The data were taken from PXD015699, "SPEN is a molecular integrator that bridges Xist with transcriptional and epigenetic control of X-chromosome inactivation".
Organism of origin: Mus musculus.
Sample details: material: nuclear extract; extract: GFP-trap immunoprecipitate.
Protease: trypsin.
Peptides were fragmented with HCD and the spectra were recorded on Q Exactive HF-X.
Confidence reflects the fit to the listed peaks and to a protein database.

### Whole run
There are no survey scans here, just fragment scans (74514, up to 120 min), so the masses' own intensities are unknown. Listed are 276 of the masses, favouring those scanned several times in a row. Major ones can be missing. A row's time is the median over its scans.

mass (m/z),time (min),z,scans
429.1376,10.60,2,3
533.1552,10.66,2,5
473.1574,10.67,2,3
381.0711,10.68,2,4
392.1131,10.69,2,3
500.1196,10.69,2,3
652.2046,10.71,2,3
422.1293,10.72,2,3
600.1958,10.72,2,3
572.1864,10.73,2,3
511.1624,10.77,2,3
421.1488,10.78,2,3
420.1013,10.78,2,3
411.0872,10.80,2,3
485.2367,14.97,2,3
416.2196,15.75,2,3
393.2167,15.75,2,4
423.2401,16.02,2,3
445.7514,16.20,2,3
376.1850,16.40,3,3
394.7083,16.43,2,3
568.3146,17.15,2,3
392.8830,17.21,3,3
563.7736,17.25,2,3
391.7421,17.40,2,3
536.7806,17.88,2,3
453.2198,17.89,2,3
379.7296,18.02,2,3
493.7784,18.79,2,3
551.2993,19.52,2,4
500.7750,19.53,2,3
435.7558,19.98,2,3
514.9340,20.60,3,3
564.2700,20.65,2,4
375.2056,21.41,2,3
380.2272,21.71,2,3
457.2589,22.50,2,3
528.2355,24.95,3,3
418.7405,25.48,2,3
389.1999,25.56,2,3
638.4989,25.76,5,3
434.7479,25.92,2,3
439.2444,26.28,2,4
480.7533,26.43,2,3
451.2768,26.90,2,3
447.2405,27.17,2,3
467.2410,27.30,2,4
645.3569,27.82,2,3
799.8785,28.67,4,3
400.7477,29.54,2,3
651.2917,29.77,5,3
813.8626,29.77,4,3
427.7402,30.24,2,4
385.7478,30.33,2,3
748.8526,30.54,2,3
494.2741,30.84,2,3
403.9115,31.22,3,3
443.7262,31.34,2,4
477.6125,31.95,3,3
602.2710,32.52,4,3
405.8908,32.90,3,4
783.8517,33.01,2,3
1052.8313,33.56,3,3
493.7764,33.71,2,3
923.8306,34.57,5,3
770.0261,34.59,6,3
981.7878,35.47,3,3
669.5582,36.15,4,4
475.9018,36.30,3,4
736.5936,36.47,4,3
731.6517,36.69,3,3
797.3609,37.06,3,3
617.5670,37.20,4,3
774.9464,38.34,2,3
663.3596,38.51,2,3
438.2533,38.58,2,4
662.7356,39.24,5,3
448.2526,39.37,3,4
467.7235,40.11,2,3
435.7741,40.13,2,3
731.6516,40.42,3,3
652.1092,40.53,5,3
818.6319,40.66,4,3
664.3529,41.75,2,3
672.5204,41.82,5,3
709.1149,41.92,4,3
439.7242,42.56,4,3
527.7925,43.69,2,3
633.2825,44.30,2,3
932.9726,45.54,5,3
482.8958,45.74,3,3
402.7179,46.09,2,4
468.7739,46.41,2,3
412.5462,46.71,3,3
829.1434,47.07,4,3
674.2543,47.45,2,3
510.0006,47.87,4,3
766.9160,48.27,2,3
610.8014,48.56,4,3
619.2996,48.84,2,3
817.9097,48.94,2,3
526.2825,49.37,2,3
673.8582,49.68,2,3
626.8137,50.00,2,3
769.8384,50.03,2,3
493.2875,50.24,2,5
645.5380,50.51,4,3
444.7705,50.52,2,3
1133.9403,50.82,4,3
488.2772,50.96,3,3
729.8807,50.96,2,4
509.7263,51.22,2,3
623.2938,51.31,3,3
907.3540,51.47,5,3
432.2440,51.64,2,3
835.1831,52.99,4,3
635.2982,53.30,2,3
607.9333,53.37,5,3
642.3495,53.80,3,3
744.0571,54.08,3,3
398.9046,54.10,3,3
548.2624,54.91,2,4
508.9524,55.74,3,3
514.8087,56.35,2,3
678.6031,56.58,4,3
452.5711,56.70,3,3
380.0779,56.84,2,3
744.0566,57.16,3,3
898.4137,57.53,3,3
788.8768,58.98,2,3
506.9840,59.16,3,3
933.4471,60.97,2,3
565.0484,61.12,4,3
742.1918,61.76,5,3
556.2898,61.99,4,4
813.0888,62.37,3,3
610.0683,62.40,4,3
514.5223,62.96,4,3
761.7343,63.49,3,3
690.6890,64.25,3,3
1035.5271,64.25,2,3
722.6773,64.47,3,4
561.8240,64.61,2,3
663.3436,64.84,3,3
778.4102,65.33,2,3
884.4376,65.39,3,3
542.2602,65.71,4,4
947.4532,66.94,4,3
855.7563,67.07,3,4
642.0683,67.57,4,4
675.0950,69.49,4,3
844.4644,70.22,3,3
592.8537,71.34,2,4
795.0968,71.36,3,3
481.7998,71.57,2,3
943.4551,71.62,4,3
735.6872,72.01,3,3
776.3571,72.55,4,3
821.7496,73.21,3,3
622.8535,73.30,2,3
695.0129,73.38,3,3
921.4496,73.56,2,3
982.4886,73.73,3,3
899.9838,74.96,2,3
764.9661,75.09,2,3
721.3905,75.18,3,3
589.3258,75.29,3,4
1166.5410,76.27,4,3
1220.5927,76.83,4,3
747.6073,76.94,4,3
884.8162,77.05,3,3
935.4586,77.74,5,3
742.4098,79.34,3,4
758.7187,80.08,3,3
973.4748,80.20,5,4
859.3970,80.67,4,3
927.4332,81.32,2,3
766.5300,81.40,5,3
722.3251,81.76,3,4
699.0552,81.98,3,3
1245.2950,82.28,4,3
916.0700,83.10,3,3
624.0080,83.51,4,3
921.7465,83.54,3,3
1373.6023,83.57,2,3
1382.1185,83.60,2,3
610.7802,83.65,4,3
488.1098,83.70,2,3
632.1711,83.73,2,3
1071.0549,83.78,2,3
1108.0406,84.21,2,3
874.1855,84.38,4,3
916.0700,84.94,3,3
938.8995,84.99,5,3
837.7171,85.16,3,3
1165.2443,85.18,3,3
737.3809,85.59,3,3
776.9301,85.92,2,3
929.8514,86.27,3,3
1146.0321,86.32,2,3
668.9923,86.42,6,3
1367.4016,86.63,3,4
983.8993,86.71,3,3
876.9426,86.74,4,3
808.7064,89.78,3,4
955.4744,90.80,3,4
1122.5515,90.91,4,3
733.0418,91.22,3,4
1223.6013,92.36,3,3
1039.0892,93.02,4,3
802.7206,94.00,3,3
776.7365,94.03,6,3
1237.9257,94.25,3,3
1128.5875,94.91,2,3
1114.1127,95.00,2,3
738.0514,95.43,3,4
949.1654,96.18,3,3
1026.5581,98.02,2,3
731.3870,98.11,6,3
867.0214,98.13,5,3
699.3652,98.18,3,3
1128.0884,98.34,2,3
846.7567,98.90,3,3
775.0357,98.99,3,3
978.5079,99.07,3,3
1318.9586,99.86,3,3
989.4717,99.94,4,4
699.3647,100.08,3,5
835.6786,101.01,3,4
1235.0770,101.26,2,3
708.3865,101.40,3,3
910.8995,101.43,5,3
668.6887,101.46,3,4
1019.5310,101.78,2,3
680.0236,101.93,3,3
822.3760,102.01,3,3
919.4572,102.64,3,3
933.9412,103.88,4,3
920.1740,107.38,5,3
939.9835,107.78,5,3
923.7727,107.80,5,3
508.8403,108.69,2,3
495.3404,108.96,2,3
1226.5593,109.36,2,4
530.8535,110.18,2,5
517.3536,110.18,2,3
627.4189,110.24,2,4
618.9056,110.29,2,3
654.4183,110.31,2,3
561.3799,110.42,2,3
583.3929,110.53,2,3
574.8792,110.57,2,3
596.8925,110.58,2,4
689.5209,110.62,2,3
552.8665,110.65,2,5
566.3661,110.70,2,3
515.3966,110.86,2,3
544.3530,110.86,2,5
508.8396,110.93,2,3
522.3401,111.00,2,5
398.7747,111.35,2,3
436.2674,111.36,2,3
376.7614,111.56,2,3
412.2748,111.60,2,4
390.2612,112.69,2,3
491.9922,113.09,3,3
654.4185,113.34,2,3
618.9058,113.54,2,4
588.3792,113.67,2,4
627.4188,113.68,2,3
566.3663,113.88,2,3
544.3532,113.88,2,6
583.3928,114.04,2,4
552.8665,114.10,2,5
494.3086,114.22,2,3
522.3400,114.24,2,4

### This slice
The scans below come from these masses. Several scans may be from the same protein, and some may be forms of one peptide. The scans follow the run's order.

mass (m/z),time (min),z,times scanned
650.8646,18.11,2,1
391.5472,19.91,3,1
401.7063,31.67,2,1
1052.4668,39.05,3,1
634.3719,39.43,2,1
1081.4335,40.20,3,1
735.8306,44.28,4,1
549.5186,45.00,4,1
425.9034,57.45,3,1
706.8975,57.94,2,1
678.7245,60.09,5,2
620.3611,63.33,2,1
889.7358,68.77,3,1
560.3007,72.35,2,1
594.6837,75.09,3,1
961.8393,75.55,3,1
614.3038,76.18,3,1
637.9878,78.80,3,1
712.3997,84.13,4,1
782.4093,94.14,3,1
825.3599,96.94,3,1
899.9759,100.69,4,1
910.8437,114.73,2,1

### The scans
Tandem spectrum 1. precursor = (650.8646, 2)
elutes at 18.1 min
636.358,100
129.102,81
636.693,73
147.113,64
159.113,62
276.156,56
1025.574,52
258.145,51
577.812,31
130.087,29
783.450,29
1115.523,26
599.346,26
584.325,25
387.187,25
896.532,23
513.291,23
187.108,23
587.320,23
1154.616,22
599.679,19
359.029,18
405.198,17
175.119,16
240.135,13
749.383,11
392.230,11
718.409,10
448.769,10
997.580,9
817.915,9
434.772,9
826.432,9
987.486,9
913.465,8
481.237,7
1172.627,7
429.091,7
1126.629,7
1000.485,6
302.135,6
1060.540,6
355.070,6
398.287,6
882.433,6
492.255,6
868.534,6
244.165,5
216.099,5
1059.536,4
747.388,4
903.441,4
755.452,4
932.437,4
Shortlist:
- KIRQQEIEEK, high
From: Arginine and glutamate-rich protein 1 (Arglu1, Q3UL36)
Fragment matches: 129.102 = y1-H2O; 130.087 = y1-NH3; 147.113 = y1; 258.145 = y2-H2O; 276.156 = y2; 387.187 = y3-H2O; 392.230 = b6^2; 398.287 = b3; 405.198 = y3; 448.769 = b7^2; 513.291 = b8^2; 577.812 = b9^2; 755.452 = a6; 783.450 = b6; 868.534 = a7; 896.532 = b7; 903.441 = y7; 997.580 = a8; 1025.574 = b8; 1059.536 = y8; 1126.629 = a9; 1154.616 = b9; 1172.627 = y9

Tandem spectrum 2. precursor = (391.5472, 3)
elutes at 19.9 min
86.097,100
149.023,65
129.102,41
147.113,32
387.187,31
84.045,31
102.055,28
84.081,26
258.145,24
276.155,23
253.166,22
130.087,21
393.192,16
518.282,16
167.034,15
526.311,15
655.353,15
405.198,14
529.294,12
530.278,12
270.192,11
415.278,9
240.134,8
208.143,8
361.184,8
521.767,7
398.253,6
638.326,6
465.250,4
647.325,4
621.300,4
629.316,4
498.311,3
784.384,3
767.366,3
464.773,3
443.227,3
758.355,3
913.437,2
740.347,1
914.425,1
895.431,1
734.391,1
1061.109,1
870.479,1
Compared with scan 1, the neutral mass is about 128.09 Da lighter. Recurring here: scan 1's y1, y2 and y3. Moved by the same mass: scan 1's b3 to 270.192 (b2 here), b6 to 655.353 (b5 here).
Shortlist:
- IRQQEIEEK, high
From: Arginine and glutamate-rich protein 1 (Arglu1, Q3UL36)
Fragment matches: 84.045 = immonium E-H2O; 84.081 = immonium K-NH3; 86.097 = immonium L/I; 102.055 = immonium E; 129.102 = y1-H2O; 130.087 = y1-NH3; 147.113 = y1; 253.166 = b2-NH3; 258.145 = y2-H2O; 270.192 = b2; 276.155 = y2; 387.187 = y3-H2O; 398.253 = b3; 405.198 = y3; 498.311 = a4; 518.282 = y4; 521.767 = y8-NH3^2; 526.311 = b4; 530.278 = y8^2; 629.316 = y5-H2O; 638.326 = b5-NH3; 647.325 = y5; 655.353 = b5; 758.355 = y6-NH3

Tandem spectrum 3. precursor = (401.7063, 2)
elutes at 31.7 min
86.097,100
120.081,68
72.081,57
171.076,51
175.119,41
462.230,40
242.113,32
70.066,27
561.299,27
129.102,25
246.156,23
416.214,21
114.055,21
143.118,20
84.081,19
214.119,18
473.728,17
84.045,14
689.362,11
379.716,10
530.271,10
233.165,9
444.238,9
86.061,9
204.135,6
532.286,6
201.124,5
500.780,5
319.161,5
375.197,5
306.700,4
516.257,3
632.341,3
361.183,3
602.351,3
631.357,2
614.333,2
Shortlist:
- [Acetyl]-AGAVSEAR, high
From: Vacuolar protein sorting-associated protein 37B (Vps37b, Q8R0J7)
Fragment matches: 72.081 = immonium V; 84.045 = immonium E-H2O; 86.061 = a1; 114.055 = b1; 171.076 = b2; 175.119 = y1; 214.119 = a3; 242.113 = b3; 246.156 = y2; 375.197 = y3; 462.230 = y4; 561.299 = y5; 632.341 = y6; 689.362 = y7

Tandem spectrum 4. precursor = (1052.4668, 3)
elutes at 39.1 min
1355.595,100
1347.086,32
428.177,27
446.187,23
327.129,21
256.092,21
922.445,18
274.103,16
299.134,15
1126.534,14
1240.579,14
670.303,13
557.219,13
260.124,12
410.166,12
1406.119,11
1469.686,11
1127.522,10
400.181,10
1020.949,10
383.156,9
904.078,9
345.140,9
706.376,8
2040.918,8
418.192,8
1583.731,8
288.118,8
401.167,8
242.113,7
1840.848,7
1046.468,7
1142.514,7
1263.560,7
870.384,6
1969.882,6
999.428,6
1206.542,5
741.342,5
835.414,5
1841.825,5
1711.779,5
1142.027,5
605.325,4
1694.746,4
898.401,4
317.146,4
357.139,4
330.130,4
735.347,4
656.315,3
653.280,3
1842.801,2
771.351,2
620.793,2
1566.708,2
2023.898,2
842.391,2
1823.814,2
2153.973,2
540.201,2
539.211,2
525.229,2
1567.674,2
Shortlist:
- GESATPSNEEIAEEQNGTANGFSETNSKEK, high
From: Polycomb protein Suz12 (Suz12, Q80U70)
Fragment matches: 242.113 = int(SAT-H2O); 256.092 = b3-H2O; 260.124 = int(SAT); 274.103 = b3; 288.118 = int(ESA); 299.134 = int(PSN); 317.146 = a4; 327.129 = b4-H2O; 330.130 = int(AEE); 345.140 = b4; 400.181 = int(TPSN); 418.192 = a5; 428.177 = b5-H2O; 446.187 = b5; 525.229 = b6-H2O; 557.219 = int(PSNEE); 605.325 = y5; 620.793 = y11^2; 656.315 = y12^2; 670.303 = int(PSNEEI); 706.376 = y6; 735.347 = y14^2; 835.414 = y7; 922.445 = y8; 1020.949 = y19^2; 1046.468 = p-H2O^3; 1126.534 = y10; 1142.027 = y21^2; 1206.542 = y22^2; 1240.579 = y11; 1263.560 = y23^2; 1347.086 = y25-NH3^2; 1355.595 = y25^2; 1406.119 = y26^2; 1469.686 = y14; 1566.708 = y15-NH3; 1583.731 = y15; 1694.746 = y16-NH3; 1711.779 = y16; 1823.814 = y17-NH3; 1840.848 = y17; 1969.882 = y18; 2023.898 = y19-NH3; 2040.918 = y19; 2153.973 = y20

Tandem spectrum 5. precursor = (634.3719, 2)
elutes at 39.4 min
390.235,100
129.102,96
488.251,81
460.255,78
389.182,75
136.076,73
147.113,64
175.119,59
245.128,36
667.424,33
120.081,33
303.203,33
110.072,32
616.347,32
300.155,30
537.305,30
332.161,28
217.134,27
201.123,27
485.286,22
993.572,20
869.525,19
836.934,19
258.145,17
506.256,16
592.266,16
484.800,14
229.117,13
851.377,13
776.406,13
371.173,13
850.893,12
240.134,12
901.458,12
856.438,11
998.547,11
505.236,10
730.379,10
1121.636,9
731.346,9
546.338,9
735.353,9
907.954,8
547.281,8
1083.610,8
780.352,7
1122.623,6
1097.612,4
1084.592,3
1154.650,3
Shortlist:
- LADVPREVLQK, fairly high
From: DNA mismatch repair protein Msh3 (Msh3, P13705)
Fragment matches: 129.102 = y1-H2O; 147.113 = y1; 258.145 = y2-NH3; 300.155 = b3; 484.800 = y8^2; 869.525 = y7; 993.572 = b9; 1083.610 = y9; 1121.636 = b10; 1154.650 = y10

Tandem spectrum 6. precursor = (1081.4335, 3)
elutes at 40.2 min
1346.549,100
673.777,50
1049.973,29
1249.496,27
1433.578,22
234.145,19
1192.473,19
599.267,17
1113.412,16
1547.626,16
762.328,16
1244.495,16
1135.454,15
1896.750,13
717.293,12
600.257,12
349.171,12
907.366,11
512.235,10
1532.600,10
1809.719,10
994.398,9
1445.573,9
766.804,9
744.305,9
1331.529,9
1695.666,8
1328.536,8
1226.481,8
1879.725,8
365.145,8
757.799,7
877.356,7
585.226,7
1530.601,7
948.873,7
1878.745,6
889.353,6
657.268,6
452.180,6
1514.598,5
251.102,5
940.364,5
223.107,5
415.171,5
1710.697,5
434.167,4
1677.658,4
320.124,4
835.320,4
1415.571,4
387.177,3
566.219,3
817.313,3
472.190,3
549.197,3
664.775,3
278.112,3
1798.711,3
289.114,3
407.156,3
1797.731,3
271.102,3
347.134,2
Shortlist:
- GYGHGQGSYSSYSNSYNSPGGGGGSDYSYDSK, high
From: Interleukin enhancer-binding factor 3 (Ilf3, Q9Z1X4)
Fragment matches: 223.107 = int(SY-CO); 234.145 = y2; 251.102 = int(SY); 271.102 = int(SNS-H2O); 278.112 = b3; 289.114 = int(SNS); 347.134 = int(YSN-H2O); 349.171 = y3; 365.145 = int(YSN); 387.177 = a4; 415.171 = b4; 452.180 = int(SYSN); 472.190 = b5; 512.235 = y4; 599.267 = y5; 600.257 = b6; 657.268 = b7; 664.775 = y14-H2O^2; 673.777 = y14^2; 717.293 = y15^2; 744.305 = b8; 757.799 = b15-H2O^2; 762.328 = y6; 766.804 = b15^2; 877.356 = y7; 889.353 = b9-H2O; 907.366 = b9; 940.364 = b18-NH3^2; 948.873 = b18^2; 994.398 = b10; 1135.454 = y11; 1192.473 = y12; 1226.481 = b12-H2O; 1244.495 = b12; 1249.496 = y13; 1328.536 = y14-H2O; 1331.529 = b13; 1346.549 = y14; 1415.571 = y15-H2O; 1433.578 = y15; 1445.573 = b14; 1514.598 = b15-H2O; 1530.601 = y16-NH3; 1532.600 = b15; 1547.626 = y16; 1677.658 = b16-H2O; 1695.666 = b16; 1710.697 = y17; 1797.731 = y18; 1809.719 = b17; 1878.745 = b18-H2O; 1879.725 = b18-NH3; 1896.750 = b18

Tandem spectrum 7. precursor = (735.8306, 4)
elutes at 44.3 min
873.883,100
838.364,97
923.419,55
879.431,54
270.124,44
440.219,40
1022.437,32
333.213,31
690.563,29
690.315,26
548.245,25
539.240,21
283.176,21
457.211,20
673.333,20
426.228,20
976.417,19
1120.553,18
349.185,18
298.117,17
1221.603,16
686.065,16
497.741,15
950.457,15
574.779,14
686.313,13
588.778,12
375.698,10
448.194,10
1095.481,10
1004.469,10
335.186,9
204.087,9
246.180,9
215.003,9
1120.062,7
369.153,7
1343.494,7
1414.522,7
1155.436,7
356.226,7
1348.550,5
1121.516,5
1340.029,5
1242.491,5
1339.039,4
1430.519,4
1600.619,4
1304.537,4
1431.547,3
Shortlist: unassigned

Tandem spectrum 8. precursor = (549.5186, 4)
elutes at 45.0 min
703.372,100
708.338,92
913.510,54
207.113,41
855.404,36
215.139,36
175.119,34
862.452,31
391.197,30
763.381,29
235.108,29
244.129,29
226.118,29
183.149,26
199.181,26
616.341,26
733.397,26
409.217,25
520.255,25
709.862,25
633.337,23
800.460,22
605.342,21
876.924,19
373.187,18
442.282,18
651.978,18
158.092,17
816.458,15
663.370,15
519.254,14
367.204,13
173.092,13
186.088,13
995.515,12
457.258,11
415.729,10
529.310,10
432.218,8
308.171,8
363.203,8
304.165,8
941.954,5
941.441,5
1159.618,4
Shortlist: none found

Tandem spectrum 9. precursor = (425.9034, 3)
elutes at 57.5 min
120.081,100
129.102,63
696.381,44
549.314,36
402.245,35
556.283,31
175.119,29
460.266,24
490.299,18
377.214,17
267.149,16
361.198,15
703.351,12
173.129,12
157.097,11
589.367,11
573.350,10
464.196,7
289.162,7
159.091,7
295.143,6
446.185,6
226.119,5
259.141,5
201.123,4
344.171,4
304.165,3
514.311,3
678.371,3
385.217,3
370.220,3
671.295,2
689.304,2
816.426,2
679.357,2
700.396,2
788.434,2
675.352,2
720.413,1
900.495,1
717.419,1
Shortlist:
- RVGGADFLVWR, high
From: Inner nuclear membrane protein Man1 (Lemd3, Q9WU40)
Fragment matches: 120.081 = b2-NH3^2; 129.102 = int(VG-CO); 157.097 = int(VG); 159.091 = immonium W; 175.119 = y1; 344.171 = y2-NH3; 361.198 = y2; 370.220 = b4; 460.266 = y3; 556.283 = b6; 573.350 = y4; 675.352 = a7; 703.351 = b7; 720.413 = y5
Likely interfering peptide: QMFGPQVLTTR, charge 3, m/z 426.56; its peaks: 377.214 = y3; 464.196 = b4; 490.299 = y4; 589.367 = y5; 689.304 = b6; 717.419 = y6

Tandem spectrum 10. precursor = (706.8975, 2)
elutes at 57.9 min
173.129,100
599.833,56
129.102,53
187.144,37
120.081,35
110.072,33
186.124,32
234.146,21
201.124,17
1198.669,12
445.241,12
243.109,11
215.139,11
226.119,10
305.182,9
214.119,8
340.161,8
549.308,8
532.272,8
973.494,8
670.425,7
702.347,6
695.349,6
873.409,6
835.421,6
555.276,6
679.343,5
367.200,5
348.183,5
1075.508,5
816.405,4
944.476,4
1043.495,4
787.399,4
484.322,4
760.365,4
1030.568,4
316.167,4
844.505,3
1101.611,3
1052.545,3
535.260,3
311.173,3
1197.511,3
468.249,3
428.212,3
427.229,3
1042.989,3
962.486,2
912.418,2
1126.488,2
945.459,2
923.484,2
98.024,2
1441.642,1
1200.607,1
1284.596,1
Shortlist:
- TLPAWIREGLEK, fairly high
From: Arginine/serine-rich protein PNISR (Pnisr, A2AJT4)
Fragment matches: 129.102 = y1-H2O; 187.144 = a2; 215.139 = b2; 599.833 = y10^2; 844.505 = y7; 1030.568 = y8; 1101.611 = y9; 1198.669 = y10

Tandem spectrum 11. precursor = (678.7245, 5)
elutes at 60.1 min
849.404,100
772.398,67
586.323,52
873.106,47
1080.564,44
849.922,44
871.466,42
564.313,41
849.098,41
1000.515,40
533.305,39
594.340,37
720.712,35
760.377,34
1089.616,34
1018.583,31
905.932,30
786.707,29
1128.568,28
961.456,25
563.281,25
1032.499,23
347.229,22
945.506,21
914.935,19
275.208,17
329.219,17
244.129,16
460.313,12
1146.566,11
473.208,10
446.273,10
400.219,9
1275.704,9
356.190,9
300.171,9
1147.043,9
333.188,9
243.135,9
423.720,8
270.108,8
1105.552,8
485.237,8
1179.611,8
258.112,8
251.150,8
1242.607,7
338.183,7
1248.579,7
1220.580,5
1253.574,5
Shortlist:
- EMNEFIHREQNSLSLLEASEADGDAVNDKK, low
From: a variant or close relative of Arginine/serine-rich protein PNISR (Pnisr, A2AJT4), if the peptide is right
Fragment matches: 244.129 = y4-NH3^2; 275.208 = y2; 423.720 = y8^2; 586.323 = y5-NH3; 786.707 = b20^3; 905.932 = b15-H2O^2; 914.935 = b15^2; 961.456 = y9; 1032.499 = y10; 1248.579 = y12
Likely interfering peptide: YKDGVPVSVAETQTVISIK, charge 3, m/z 678.71; its peaks: 347.229 = y3; 460.313 = y4; 563.281 = b5; 945.506 = b9; 1018.583 = y9; 1089.616 = y10

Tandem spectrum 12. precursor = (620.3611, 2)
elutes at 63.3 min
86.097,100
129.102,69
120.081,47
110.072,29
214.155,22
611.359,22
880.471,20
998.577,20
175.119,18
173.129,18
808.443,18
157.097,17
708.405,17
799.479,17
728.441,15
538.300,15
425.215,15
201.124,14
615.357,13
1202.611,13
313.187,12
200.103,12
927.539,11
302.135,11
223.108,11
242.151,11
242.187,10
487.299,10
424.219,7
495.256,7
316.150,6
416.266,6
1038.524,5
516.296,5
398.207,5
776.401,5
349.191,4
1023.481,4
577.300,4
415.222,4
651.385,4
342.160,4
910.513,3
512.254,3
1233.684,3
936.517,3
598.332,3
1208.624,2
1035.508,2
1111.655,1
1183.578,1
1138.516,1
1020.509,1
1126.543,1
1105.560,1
Shortlist:
- QLAQALQAALGR, high
From: DNA-directed RNA polymerase, mitochondrial (Polrmt, Q8BKF1)
Fragment matches: 86.097 = immonium L/I; 175.119 = y1; 200.103 = int(AQ); 214.155 = a2; 242.151 = b2; 313.187 = b3; 416.266 = y4; 424.219 = b4-NH3; 487.299 = y5; 495.256 = b5-NH3; 598.332 = y6-NH3; 611.359 = p-H2O^2; 615.357 = y6; 728.441 = y7; 799.479 = y8; 910.513 = y9-NH3; 927.539 = y9; 998.577 = y10; 1111.655 = y11
Likely interfering peptide: LSDVLKPLTDAQVEAMK, charge 3, m/z 620.00; its peaks: 201.124 = b2; 316.150 = b3; 349.191 = y3; 415.222 = b4; 577.300 = y5; 776.401 = y7; 1105.560 = y10; 1202.611 = y11

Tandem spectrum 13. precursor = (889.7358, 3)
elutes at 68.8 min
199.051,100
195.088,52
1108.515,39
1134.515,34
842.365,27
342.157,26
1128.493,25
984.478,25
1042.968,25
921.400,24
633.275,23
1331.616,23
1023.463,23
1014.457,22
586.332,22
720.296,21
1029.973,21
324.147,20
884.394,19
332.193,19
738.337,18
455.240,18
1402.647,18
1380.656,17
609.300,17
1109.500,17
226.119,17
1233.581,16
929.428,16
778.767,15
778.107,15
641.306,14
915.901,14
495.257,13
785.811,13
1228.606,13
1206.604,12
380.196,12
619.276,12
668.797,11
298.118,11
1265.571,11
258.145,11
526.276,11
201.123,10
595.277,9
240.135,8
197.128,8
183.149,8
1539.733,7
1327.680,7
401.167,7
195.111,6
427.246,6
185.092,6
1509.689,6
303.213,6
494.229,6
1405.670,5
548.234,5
Shortlist:
- HGFIADNQMNHACMLFVENYGQK, high
From: Polycomb protein Suz12 (Suz12, Q80U70)
Fragment matches: 195.088 = b2; 258.145 = y2-NH3; 324.147 = b3-H2O; 332.193 = y3; 342.157 = b3; 427.246 = a4; 455.240 = b4; 495.257 = y4; 526.276 = b5; 609.300 = y5; 633.275 = b11^2; 641.306 = b6; 668.797 = b12^2; 720.296 = b13^2; 738.337 = y6; 785.811 = b14^2; 842.365 = b15^2; 884.394 = y15-NH3^2; 915.901 = b16^2; 984.478 = y8; 1014.457 = b9; 1128.493 = b10; 1228.606 = y10; 1331.616 = y11; 1402.647 = y12; 1539.733 = y13

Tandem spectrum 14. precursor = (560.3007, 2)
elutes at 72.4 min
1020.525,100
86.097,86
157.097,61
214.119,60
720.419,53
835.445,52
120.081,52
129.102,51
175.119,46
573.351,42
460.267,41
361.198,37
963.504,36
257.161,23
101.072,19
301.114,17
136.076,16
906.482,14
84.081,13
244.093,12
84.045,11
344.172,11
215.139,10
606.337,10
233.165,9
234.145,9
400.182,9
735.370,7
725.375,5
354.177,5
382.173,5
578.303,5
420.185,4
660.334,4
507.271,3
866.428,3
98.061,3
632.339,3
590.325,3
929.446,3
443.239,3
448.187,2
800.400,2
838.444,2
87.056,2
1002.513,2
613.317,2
Relative to scan 9, this peptide measures about 156.10 Da lighter. Shared peaks include scan 9's y1, y2, y3, y4 and y5. Shifted by that mass: scan 9's b4 to 214.119 (b3 here), b6 to 400.182 (b5 here).
Shortlist:
- VGGADFLVWR, high
From: Inner nuclear membrane protein Man1 (Lemd3, Q9WU40)
Fragment matches: 86.097 = immonium L/I; 120.081 = immonium F; 129.102 = a2; 157.097 = b2; 175.119 = y1; 214.119 = b3; 244.093 = int(GAD); 301.114 = int(GGAD); 344.172 = y2-NH3; 361.198 = y2; 382.173 = b5-H2O; 400.182 = b5; 443.239 = y3-NH3; 460.267 = y3; 573.351 = y4; 632.339 = a7; 660.334 = b7; 720.419 = y5; 835.445 = y6; 906.482 = y7; 963.504 = y8; 1002.513 = y9-H2O; 1020.525 = y9

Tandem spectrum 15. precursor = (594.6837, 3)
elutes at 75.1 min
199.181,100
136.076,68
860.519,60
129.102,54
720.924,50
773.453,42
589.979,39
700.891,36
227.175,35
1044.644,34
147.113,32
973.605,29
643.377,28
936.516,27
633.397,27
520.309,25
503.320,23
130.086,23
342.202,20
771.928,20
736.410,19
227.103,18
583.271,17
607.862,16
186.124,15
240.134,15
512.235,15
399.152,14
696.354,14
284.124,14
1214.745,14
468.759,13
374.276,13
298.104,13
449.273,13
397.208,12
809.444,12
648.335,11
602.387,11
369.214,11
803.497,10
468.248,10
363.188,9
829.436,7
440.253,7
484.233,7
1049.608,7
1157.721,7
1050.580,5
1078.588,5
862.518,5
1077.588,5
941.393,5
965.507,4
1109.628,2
Shortlist:
- ILDPEGLALGAVIASSKK, high
From: pre-rRNA 2'-O-ribose RNA methyltransferase FTSJ3 (Ftsj3, Q9DBE9)
Fragment matches: 129.102 = y1-H2O; 130.086 = y1-NH3; 147.113 = y1; 199.181 = a2; 227.103 = int(PE); 227.175 = b2; 284.124 = int(PEG); 342.202 = b3; 397.208 = int(PEGL); 399.152 = int(DPEG); 449.273 = y4; 468.248 = int(PEGLA); 520.309 = y5; 633.397 = y6; 720.924 = y15^2; 803.497 = y8; 809.444 = b8; 860.519 = y9; 973.605 = y10; 1044.644 = y11; 1050.580 = b11; 1157.721 = y12; 1214.745 = y13

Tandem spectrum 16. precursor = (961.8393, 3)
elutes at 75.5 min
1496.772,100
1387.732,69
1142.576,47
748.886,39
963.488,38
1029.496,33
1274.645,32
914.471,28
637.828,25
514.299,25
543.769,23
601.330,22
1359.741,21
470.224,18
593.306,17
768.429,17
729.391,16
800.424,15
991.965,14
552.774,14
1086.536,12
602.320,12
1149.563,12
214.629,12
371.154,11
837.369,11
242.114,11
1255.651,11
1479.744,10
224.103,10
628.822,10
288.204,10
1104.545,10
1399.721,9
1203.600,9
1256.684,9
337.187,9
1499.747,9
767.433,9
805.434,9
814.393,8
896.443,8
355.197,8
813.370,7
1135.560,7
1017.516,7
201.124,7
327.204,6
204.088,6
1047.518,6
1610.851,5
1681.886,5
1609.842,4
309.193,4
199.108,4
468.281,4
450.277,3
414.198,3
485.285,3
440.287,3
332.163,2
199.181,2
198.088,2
Shortlist:
- SNQGRPYTLSVALPGSILDNAQSPELR, high
From: 28S rRNA (uridine-N(3))-methyltransferase (Spout1, Q3UHX9)
Fragment matches: 201.124 = int(LS); 224.103 = int(PGS-H2O); 242.114 = int(PGS); 288.204 = y2; 355.197 = int(LPGS); 414.198 = int(LDNA); 468.281 = int(PGSIL); 514.299 = y4; 543.769 = b10-H2O^2; 552.774 = b10^2; 593.306 = b11-H2O^2; 601.330 = y5; 602.320 = b11^2; 628.822 = b12-H2O^2; 637.828 = b12^2; 729.391 = y6; 748.886 = y14^2; 800.424 = y7; 805.434 = y15^2; 896.443 = y8-H2O; 914.471 = y8; 1017.516 = b9; 1029.496 = y9; 1086.536 = b10-H2O; 1104.545 = b10; 1142.576 = y10; 1203.600 = b11; 1255.651 = y11; 1274.645 = b12; 1359.741 = a13; 1387.732 = b13; 1399.721 = y13; 1479.744 = y14-NH3; 1496.772 = y14; 1609.842 = y15; 1610.851 = b16-H2O

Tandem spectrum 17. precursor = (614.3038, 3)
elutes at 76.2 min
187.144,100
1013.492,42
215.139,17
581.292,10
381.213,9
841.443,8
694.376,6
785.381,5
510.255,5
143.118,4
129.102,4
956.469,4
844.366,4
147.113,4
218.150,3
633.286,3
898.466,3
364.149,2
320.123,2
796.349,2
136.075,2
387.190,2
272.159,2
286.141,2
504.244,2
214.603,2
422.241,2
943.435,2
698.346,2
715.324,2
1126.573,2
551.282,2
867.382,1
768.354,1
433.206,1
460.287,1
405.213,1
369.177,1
Shortlist:
- DKGEDGLEVLSFEFQK, fairly high
From: Endoplasmic reticulum transmembrane helix translocase (Atp13a1, Q9EPE9)
Fragment matches: 129.102 = y1-H2O; 147.113 = y1; 405.213 = y3-NH3; 422.241 = y3; 551.282 = y4; 698.346 = y5; 715.324 = b7; 768.354 = y6-NH3; 785.381 = y6; 844.366 = b8; 898.466 = y7; 943.435 = b9; 1126.573 = y9
Likely interfering peptide: TLGDFLAEYAK, charge 2, m/z 614.32; its peaks: 215.139 = b2; 218.150 = y2; 272.159 = b3; 381.213 = y3; 387.190 = b4; 510.255 = y4; 581.292 = y5; 694.376 = y6; 841.443 = y7; 956.469 = y8; 1013.492 = y9

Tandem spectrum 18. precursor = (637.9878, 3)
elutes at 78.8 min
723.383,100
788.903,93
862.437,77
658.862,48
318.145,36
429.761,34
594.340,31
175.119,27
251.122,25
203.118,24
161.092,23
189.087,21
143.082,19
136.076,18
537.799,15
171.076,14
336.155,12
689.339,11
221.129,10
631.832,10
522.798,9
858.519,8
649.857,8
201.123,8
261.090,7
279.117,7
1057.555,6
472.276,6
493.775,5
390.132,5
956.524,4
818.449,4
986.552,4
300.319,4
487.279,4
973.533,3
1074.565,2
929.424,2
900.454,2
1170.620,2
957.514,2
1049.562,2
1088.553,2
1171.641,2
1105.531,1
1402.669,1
Shortlist:
- STFMEELTDTAEIIRR, high
From: DNA mismatch repair protein Msh3 (Msh3, P13705) (or a close relative)
Fragment matches: 161.092 = a2; 171.076 = b2-H2O; 175.119 = y1; 189.087 = b2; 251.122 = int(FM-CO); 261.090 = int(ME); 279.117 = int(FM); 318.145 = b3-H2O; 336.155 = b3; 390.132 = int(MEE); 429.761 = y7^2; 487.279 = y8^2; 537.799 = y9^2; 594.340 = y10^2; 649.857 = y11-H2O^2; 658.862 = y11^2; 723.383 = y12^2; 788.903 = y13^2; 858.519 = y7; 862.437 = y14^2; 956.524 = y8-NH3; 973.533 = y8; 1057.555 = y9-NH3

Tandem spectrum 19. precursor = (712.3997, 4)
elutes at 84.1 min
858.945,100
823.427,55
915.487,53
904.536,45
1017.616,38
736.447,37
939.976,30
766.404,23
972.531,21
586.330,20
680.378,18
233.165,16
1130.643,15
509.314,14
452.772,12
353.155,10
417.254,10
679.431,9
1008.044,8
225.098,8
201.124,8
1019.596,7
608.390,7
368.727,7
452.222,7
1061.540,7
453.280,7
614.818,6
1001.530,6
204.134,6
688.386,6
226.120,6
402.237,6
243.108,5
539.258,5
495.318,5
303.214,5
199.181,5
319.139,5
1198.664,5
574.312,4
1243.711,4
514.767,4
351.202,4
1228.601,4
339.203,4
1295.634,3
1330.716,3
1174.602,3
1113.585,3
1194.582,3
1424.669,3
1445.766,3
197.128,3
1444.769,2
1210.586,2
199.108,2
Shortlist:
- LRPGLAAGPALIANGDELVAAVWPYRR, fairly high
From: Endoplasmic reticulum transmembrane helix translocase (Atp13a1, Q9EPE9)
Fragment matches: 226.120 = int(AGP); 243.108 = int(ANG); 339.203 = int(PGLA); 368.727 = b8^2; 417.254 = b9^2; 452.772 = b10^2; 509.314 = b11^2; 574.312 = y4-NH3; 608.390 = b6; 679.431 = b7; 680.378 = y11^2; 736.447 = b8; 766.404 = y13^2; 823.427 = y14^2; 858.945 = y15^2; 904.536 = b10; 915.487 = y16^2; 1001.530 = y8-NH3; 1017.616 = b11
Likely interfering peptide: SHQVSFSYFNGFNSLLNNMELIRK, charge 4, m/z 712.11; its peaks: 225.098 = b2; 303.214 = y2; 353.155 = b3; 452.222 = b4; 539.258 = b5; 1243.711 = y10

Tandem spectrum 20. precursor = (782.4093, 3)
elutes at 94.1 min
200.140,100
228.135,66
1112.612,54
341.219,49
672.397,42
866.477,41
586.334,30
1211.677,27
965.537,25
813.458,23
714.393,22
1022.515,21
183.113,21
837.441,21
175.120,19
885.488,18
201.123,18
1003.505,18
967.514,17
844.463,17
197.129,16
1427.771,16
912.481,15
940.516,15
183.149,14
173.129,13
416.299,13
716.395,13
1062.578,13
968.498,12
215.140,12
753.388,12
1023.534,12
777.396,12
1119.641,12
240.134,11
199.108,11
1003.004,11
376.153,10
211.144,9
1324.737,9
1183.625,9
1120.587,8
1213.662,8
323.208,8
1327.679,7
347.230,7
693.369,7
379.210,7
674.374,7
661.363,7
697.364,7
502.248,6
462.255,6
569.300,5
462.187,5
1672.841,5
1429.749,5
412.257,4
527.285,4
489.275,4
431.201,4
Shortlist:
- NLLAGGFGGMCLVFVGHPLDTVK, high
From: Mitochondrial carnitine/acylcarnitine carrier protein (Slc25a20, Q9Z2Z6)
Fragment matches: 173.129 = int(TV-CO); 183.113 = int(TV-H2O); 183.149 = int(PL-CO); 200.140 = a2; 201.123 = int(TV); 211.144 = int(PL); 228.135 = b2; 323.208 = b3-H2O; 341.219 = b3; 347.230 = y3; 412.257 = b4; 462.255 = y4; 672.397 = y6; 714.393 = y13^2; 866.477 = y8; 965.537 = y9; 1003.004 = y20^2; 1003.505 = y20^2+i; 1112.612 = y10; 1211.677 = y11; 1427.771 = y13; 1672.841 = y16

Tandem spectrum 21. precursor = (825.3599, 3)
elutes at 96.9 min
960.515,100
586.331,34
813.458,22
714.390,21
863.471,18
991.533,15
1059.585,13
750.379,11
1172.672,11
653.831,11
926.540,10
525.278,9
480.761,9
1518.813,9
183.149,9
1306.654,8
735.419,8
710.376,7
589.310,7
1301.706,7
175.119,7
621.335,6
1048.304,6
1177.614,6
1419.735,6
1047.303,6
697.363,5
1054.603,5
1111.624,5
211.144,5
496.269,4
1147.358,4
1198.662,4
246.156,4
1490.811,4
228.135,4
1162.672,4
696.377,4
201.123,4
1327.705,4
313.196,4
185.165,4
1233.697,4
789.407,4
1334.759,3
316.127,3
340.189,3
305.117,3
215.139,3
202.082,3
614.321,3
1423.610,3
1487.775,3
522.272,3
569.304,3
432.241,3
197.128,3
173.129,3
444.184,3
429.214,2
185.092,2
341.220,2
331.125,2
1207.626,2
Shortlist: no peptide assigned

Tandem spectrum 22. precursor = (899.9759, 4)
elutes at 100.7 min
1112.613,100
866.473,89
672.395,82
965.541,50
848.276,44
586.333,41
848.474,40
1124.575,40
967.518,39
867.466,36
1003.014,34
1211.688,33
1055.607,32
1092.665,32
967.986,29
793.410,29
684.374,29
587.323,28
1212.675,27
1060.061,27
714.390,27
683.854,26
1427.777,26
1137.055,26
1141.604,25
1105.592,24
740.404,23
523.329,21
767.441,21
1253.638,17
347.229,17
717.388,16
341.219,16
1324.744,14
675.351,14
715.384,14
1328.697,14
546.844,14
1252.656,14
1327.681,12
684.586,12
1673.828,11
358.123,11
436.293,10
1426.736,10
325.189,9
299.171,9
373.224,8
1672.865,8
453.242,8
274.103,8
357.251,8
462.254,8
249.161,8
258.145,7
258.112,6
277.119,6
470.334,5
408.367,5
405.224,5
Against scan 20, this peptide measures about 1251.67 Da heavier. Recurring here: that scan's y8, y9, y10, y11, y13, y13^2, y16 and y20^2.
Shortlist:
- [Acetyl]-ADEPKPISPFKNLLAGGFGGMCLVFVGHPLDTVK, high
From: Mitochondrial carnitine/acylcarnitine carrier protein (Slc25a20, Q9Z2Z6)
Fragment matches: 299.171 = int(LAGG); 341.219 = int(NLL); 347.229 = y3; 358.123 = b3; 373.224 = int(PFK); 405.224 = y7^2; 436.293 = int(PKPI); 462.254 = y4; 672.395 = y6; 675.351 = b12-NH3^2; 683.854 = b12^2; 714.390 = y13^2; 740.404 = b13^2; 793.410 = b7; 848.474 = y8-H2O; 866.473 = y8; 965.541 = y9; 1003.014 = y20^2; 1112.613 = y10; 1124.575 = b10; 1137.055 = b22^2; 1211.688 = y11; 1252.656 = b11; 1324.744 = y12; 1427.777 = y13; 1672.865 = y16

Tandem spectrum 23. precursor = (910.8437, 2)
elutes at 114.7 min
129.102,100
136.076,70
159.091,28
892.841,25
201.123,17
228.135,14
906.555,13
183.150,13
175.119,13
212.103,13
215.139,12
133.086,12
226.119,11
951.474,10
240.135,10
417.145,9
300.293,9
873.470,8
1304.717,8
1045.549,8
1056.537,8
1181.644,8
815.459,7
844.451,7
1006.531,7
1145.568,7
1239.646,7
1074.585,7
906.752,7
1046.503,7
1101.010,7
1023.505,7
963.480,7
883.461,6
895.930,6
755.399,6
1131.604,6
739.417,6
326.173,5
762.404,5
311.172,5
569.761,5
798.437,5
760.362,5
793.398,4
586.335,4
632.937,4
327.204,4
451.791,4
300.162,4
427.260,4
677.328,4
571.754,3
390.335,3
Shortlist: no confident match

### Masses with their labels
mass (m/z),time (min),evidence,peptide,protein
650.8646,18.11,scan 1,KIRQQEIEEK,Arglu1
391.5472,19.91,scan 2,IRQQEIEEK,Arglu1
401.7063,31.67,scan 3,[Acetyl]-AGAVSEAR,Vps37b
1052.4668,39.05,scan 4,GESATPSNEEIAEEQNGTANGFSETNSKEK,Suz12
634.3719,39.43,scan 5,LADVPREVLQK,Msh3
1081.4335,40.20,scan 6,GYGHGQGSYSSYSNSYNSPGGGGGSDYSYDSK,Ilf3
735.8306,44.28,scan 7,unknown,-
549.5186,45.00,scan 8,unknown,-
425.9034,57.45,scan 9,RVGGADFLVWR,Lemd3
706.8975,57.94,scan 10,TLPAWIREGLEK,Pnisr
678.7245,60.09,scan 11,EMNEFIHREQNSLSLLEASEADGDAVNDKK (uncertain),"a variant or close relative of Pnisr, if the peptide is right"
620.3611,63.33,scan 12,QLAQALQAALGR,Polrmt
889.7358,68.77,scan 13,HGFIADNQMNHACMLFVENYGQK,Suz12
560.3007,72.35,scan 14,VGGADFLVWR,Lemd3
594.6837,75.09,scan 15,ILDPEGLALGAVIASSKK,Ftsj3
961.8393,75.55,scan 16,SNQGRPYTLSVALPGSILDNAQSPELR,Spout1
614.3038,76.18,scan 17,DKGEDGLEVLSFEFQK,Atp13a1
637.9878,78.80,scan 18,STFMEELTDTAEIIRR,Msh3 (or a close relative)
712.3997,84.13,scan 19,LRPGLAAGPALIANGDELVAAVWPYRR,Atp13a1
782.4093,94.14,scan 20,NLLAGGFGGMCLVFVGHPLDTVK,Slc25a20
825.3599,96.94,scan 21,unknown,-
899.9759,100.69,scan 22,[Acetyl]-ADEPKPISPFKNLLAGGFGGMCLVFVGHPLDTVK,Slc25a20
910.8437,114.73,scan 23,unknown,-

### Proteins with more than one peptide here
- Scans 1 and 2: 2 peptides of Arginine and glutamate-rich protein 1 (Arglu1, Q3UL36). These scans cover residues 113-122 of its 271 residues.
- Scans 4 and 13: 2 peptides of Polycomb protein Suz12 (Suz12, Q80U70). These scans cover residues 626-648 and 693-722 of its 741 residues.
- Scans 5 and 18: 2 peptides of DNA mismatch repair protein Msh3 (Msh3, P13705). These scans cover residues 904-919 and 1029-1039 of its 1091 residues. 1 of the peptides could also come from a close relative.
- Scans 9 and 14: 2 peptides of Inner nuclear membrane protein Man1 (Lemd3, Q9WU40). These scans cover residues 746-756 of its 921 residues.
- Scans 17 and 19: 2 peptides of Endoplasmic reticulum transmembrane helix translocase (Atp13a1, Q9EPE9). These scans cover residues 29-55 and 158-173 of its 1200 residues.
- Scans 20 and 22: 2 peptides of Mitochondrial carnitine/acylcarnitine carrier protein (Slc25a20, Q9Z2Z6). These scans cover residues 2-35 of its 301 residues.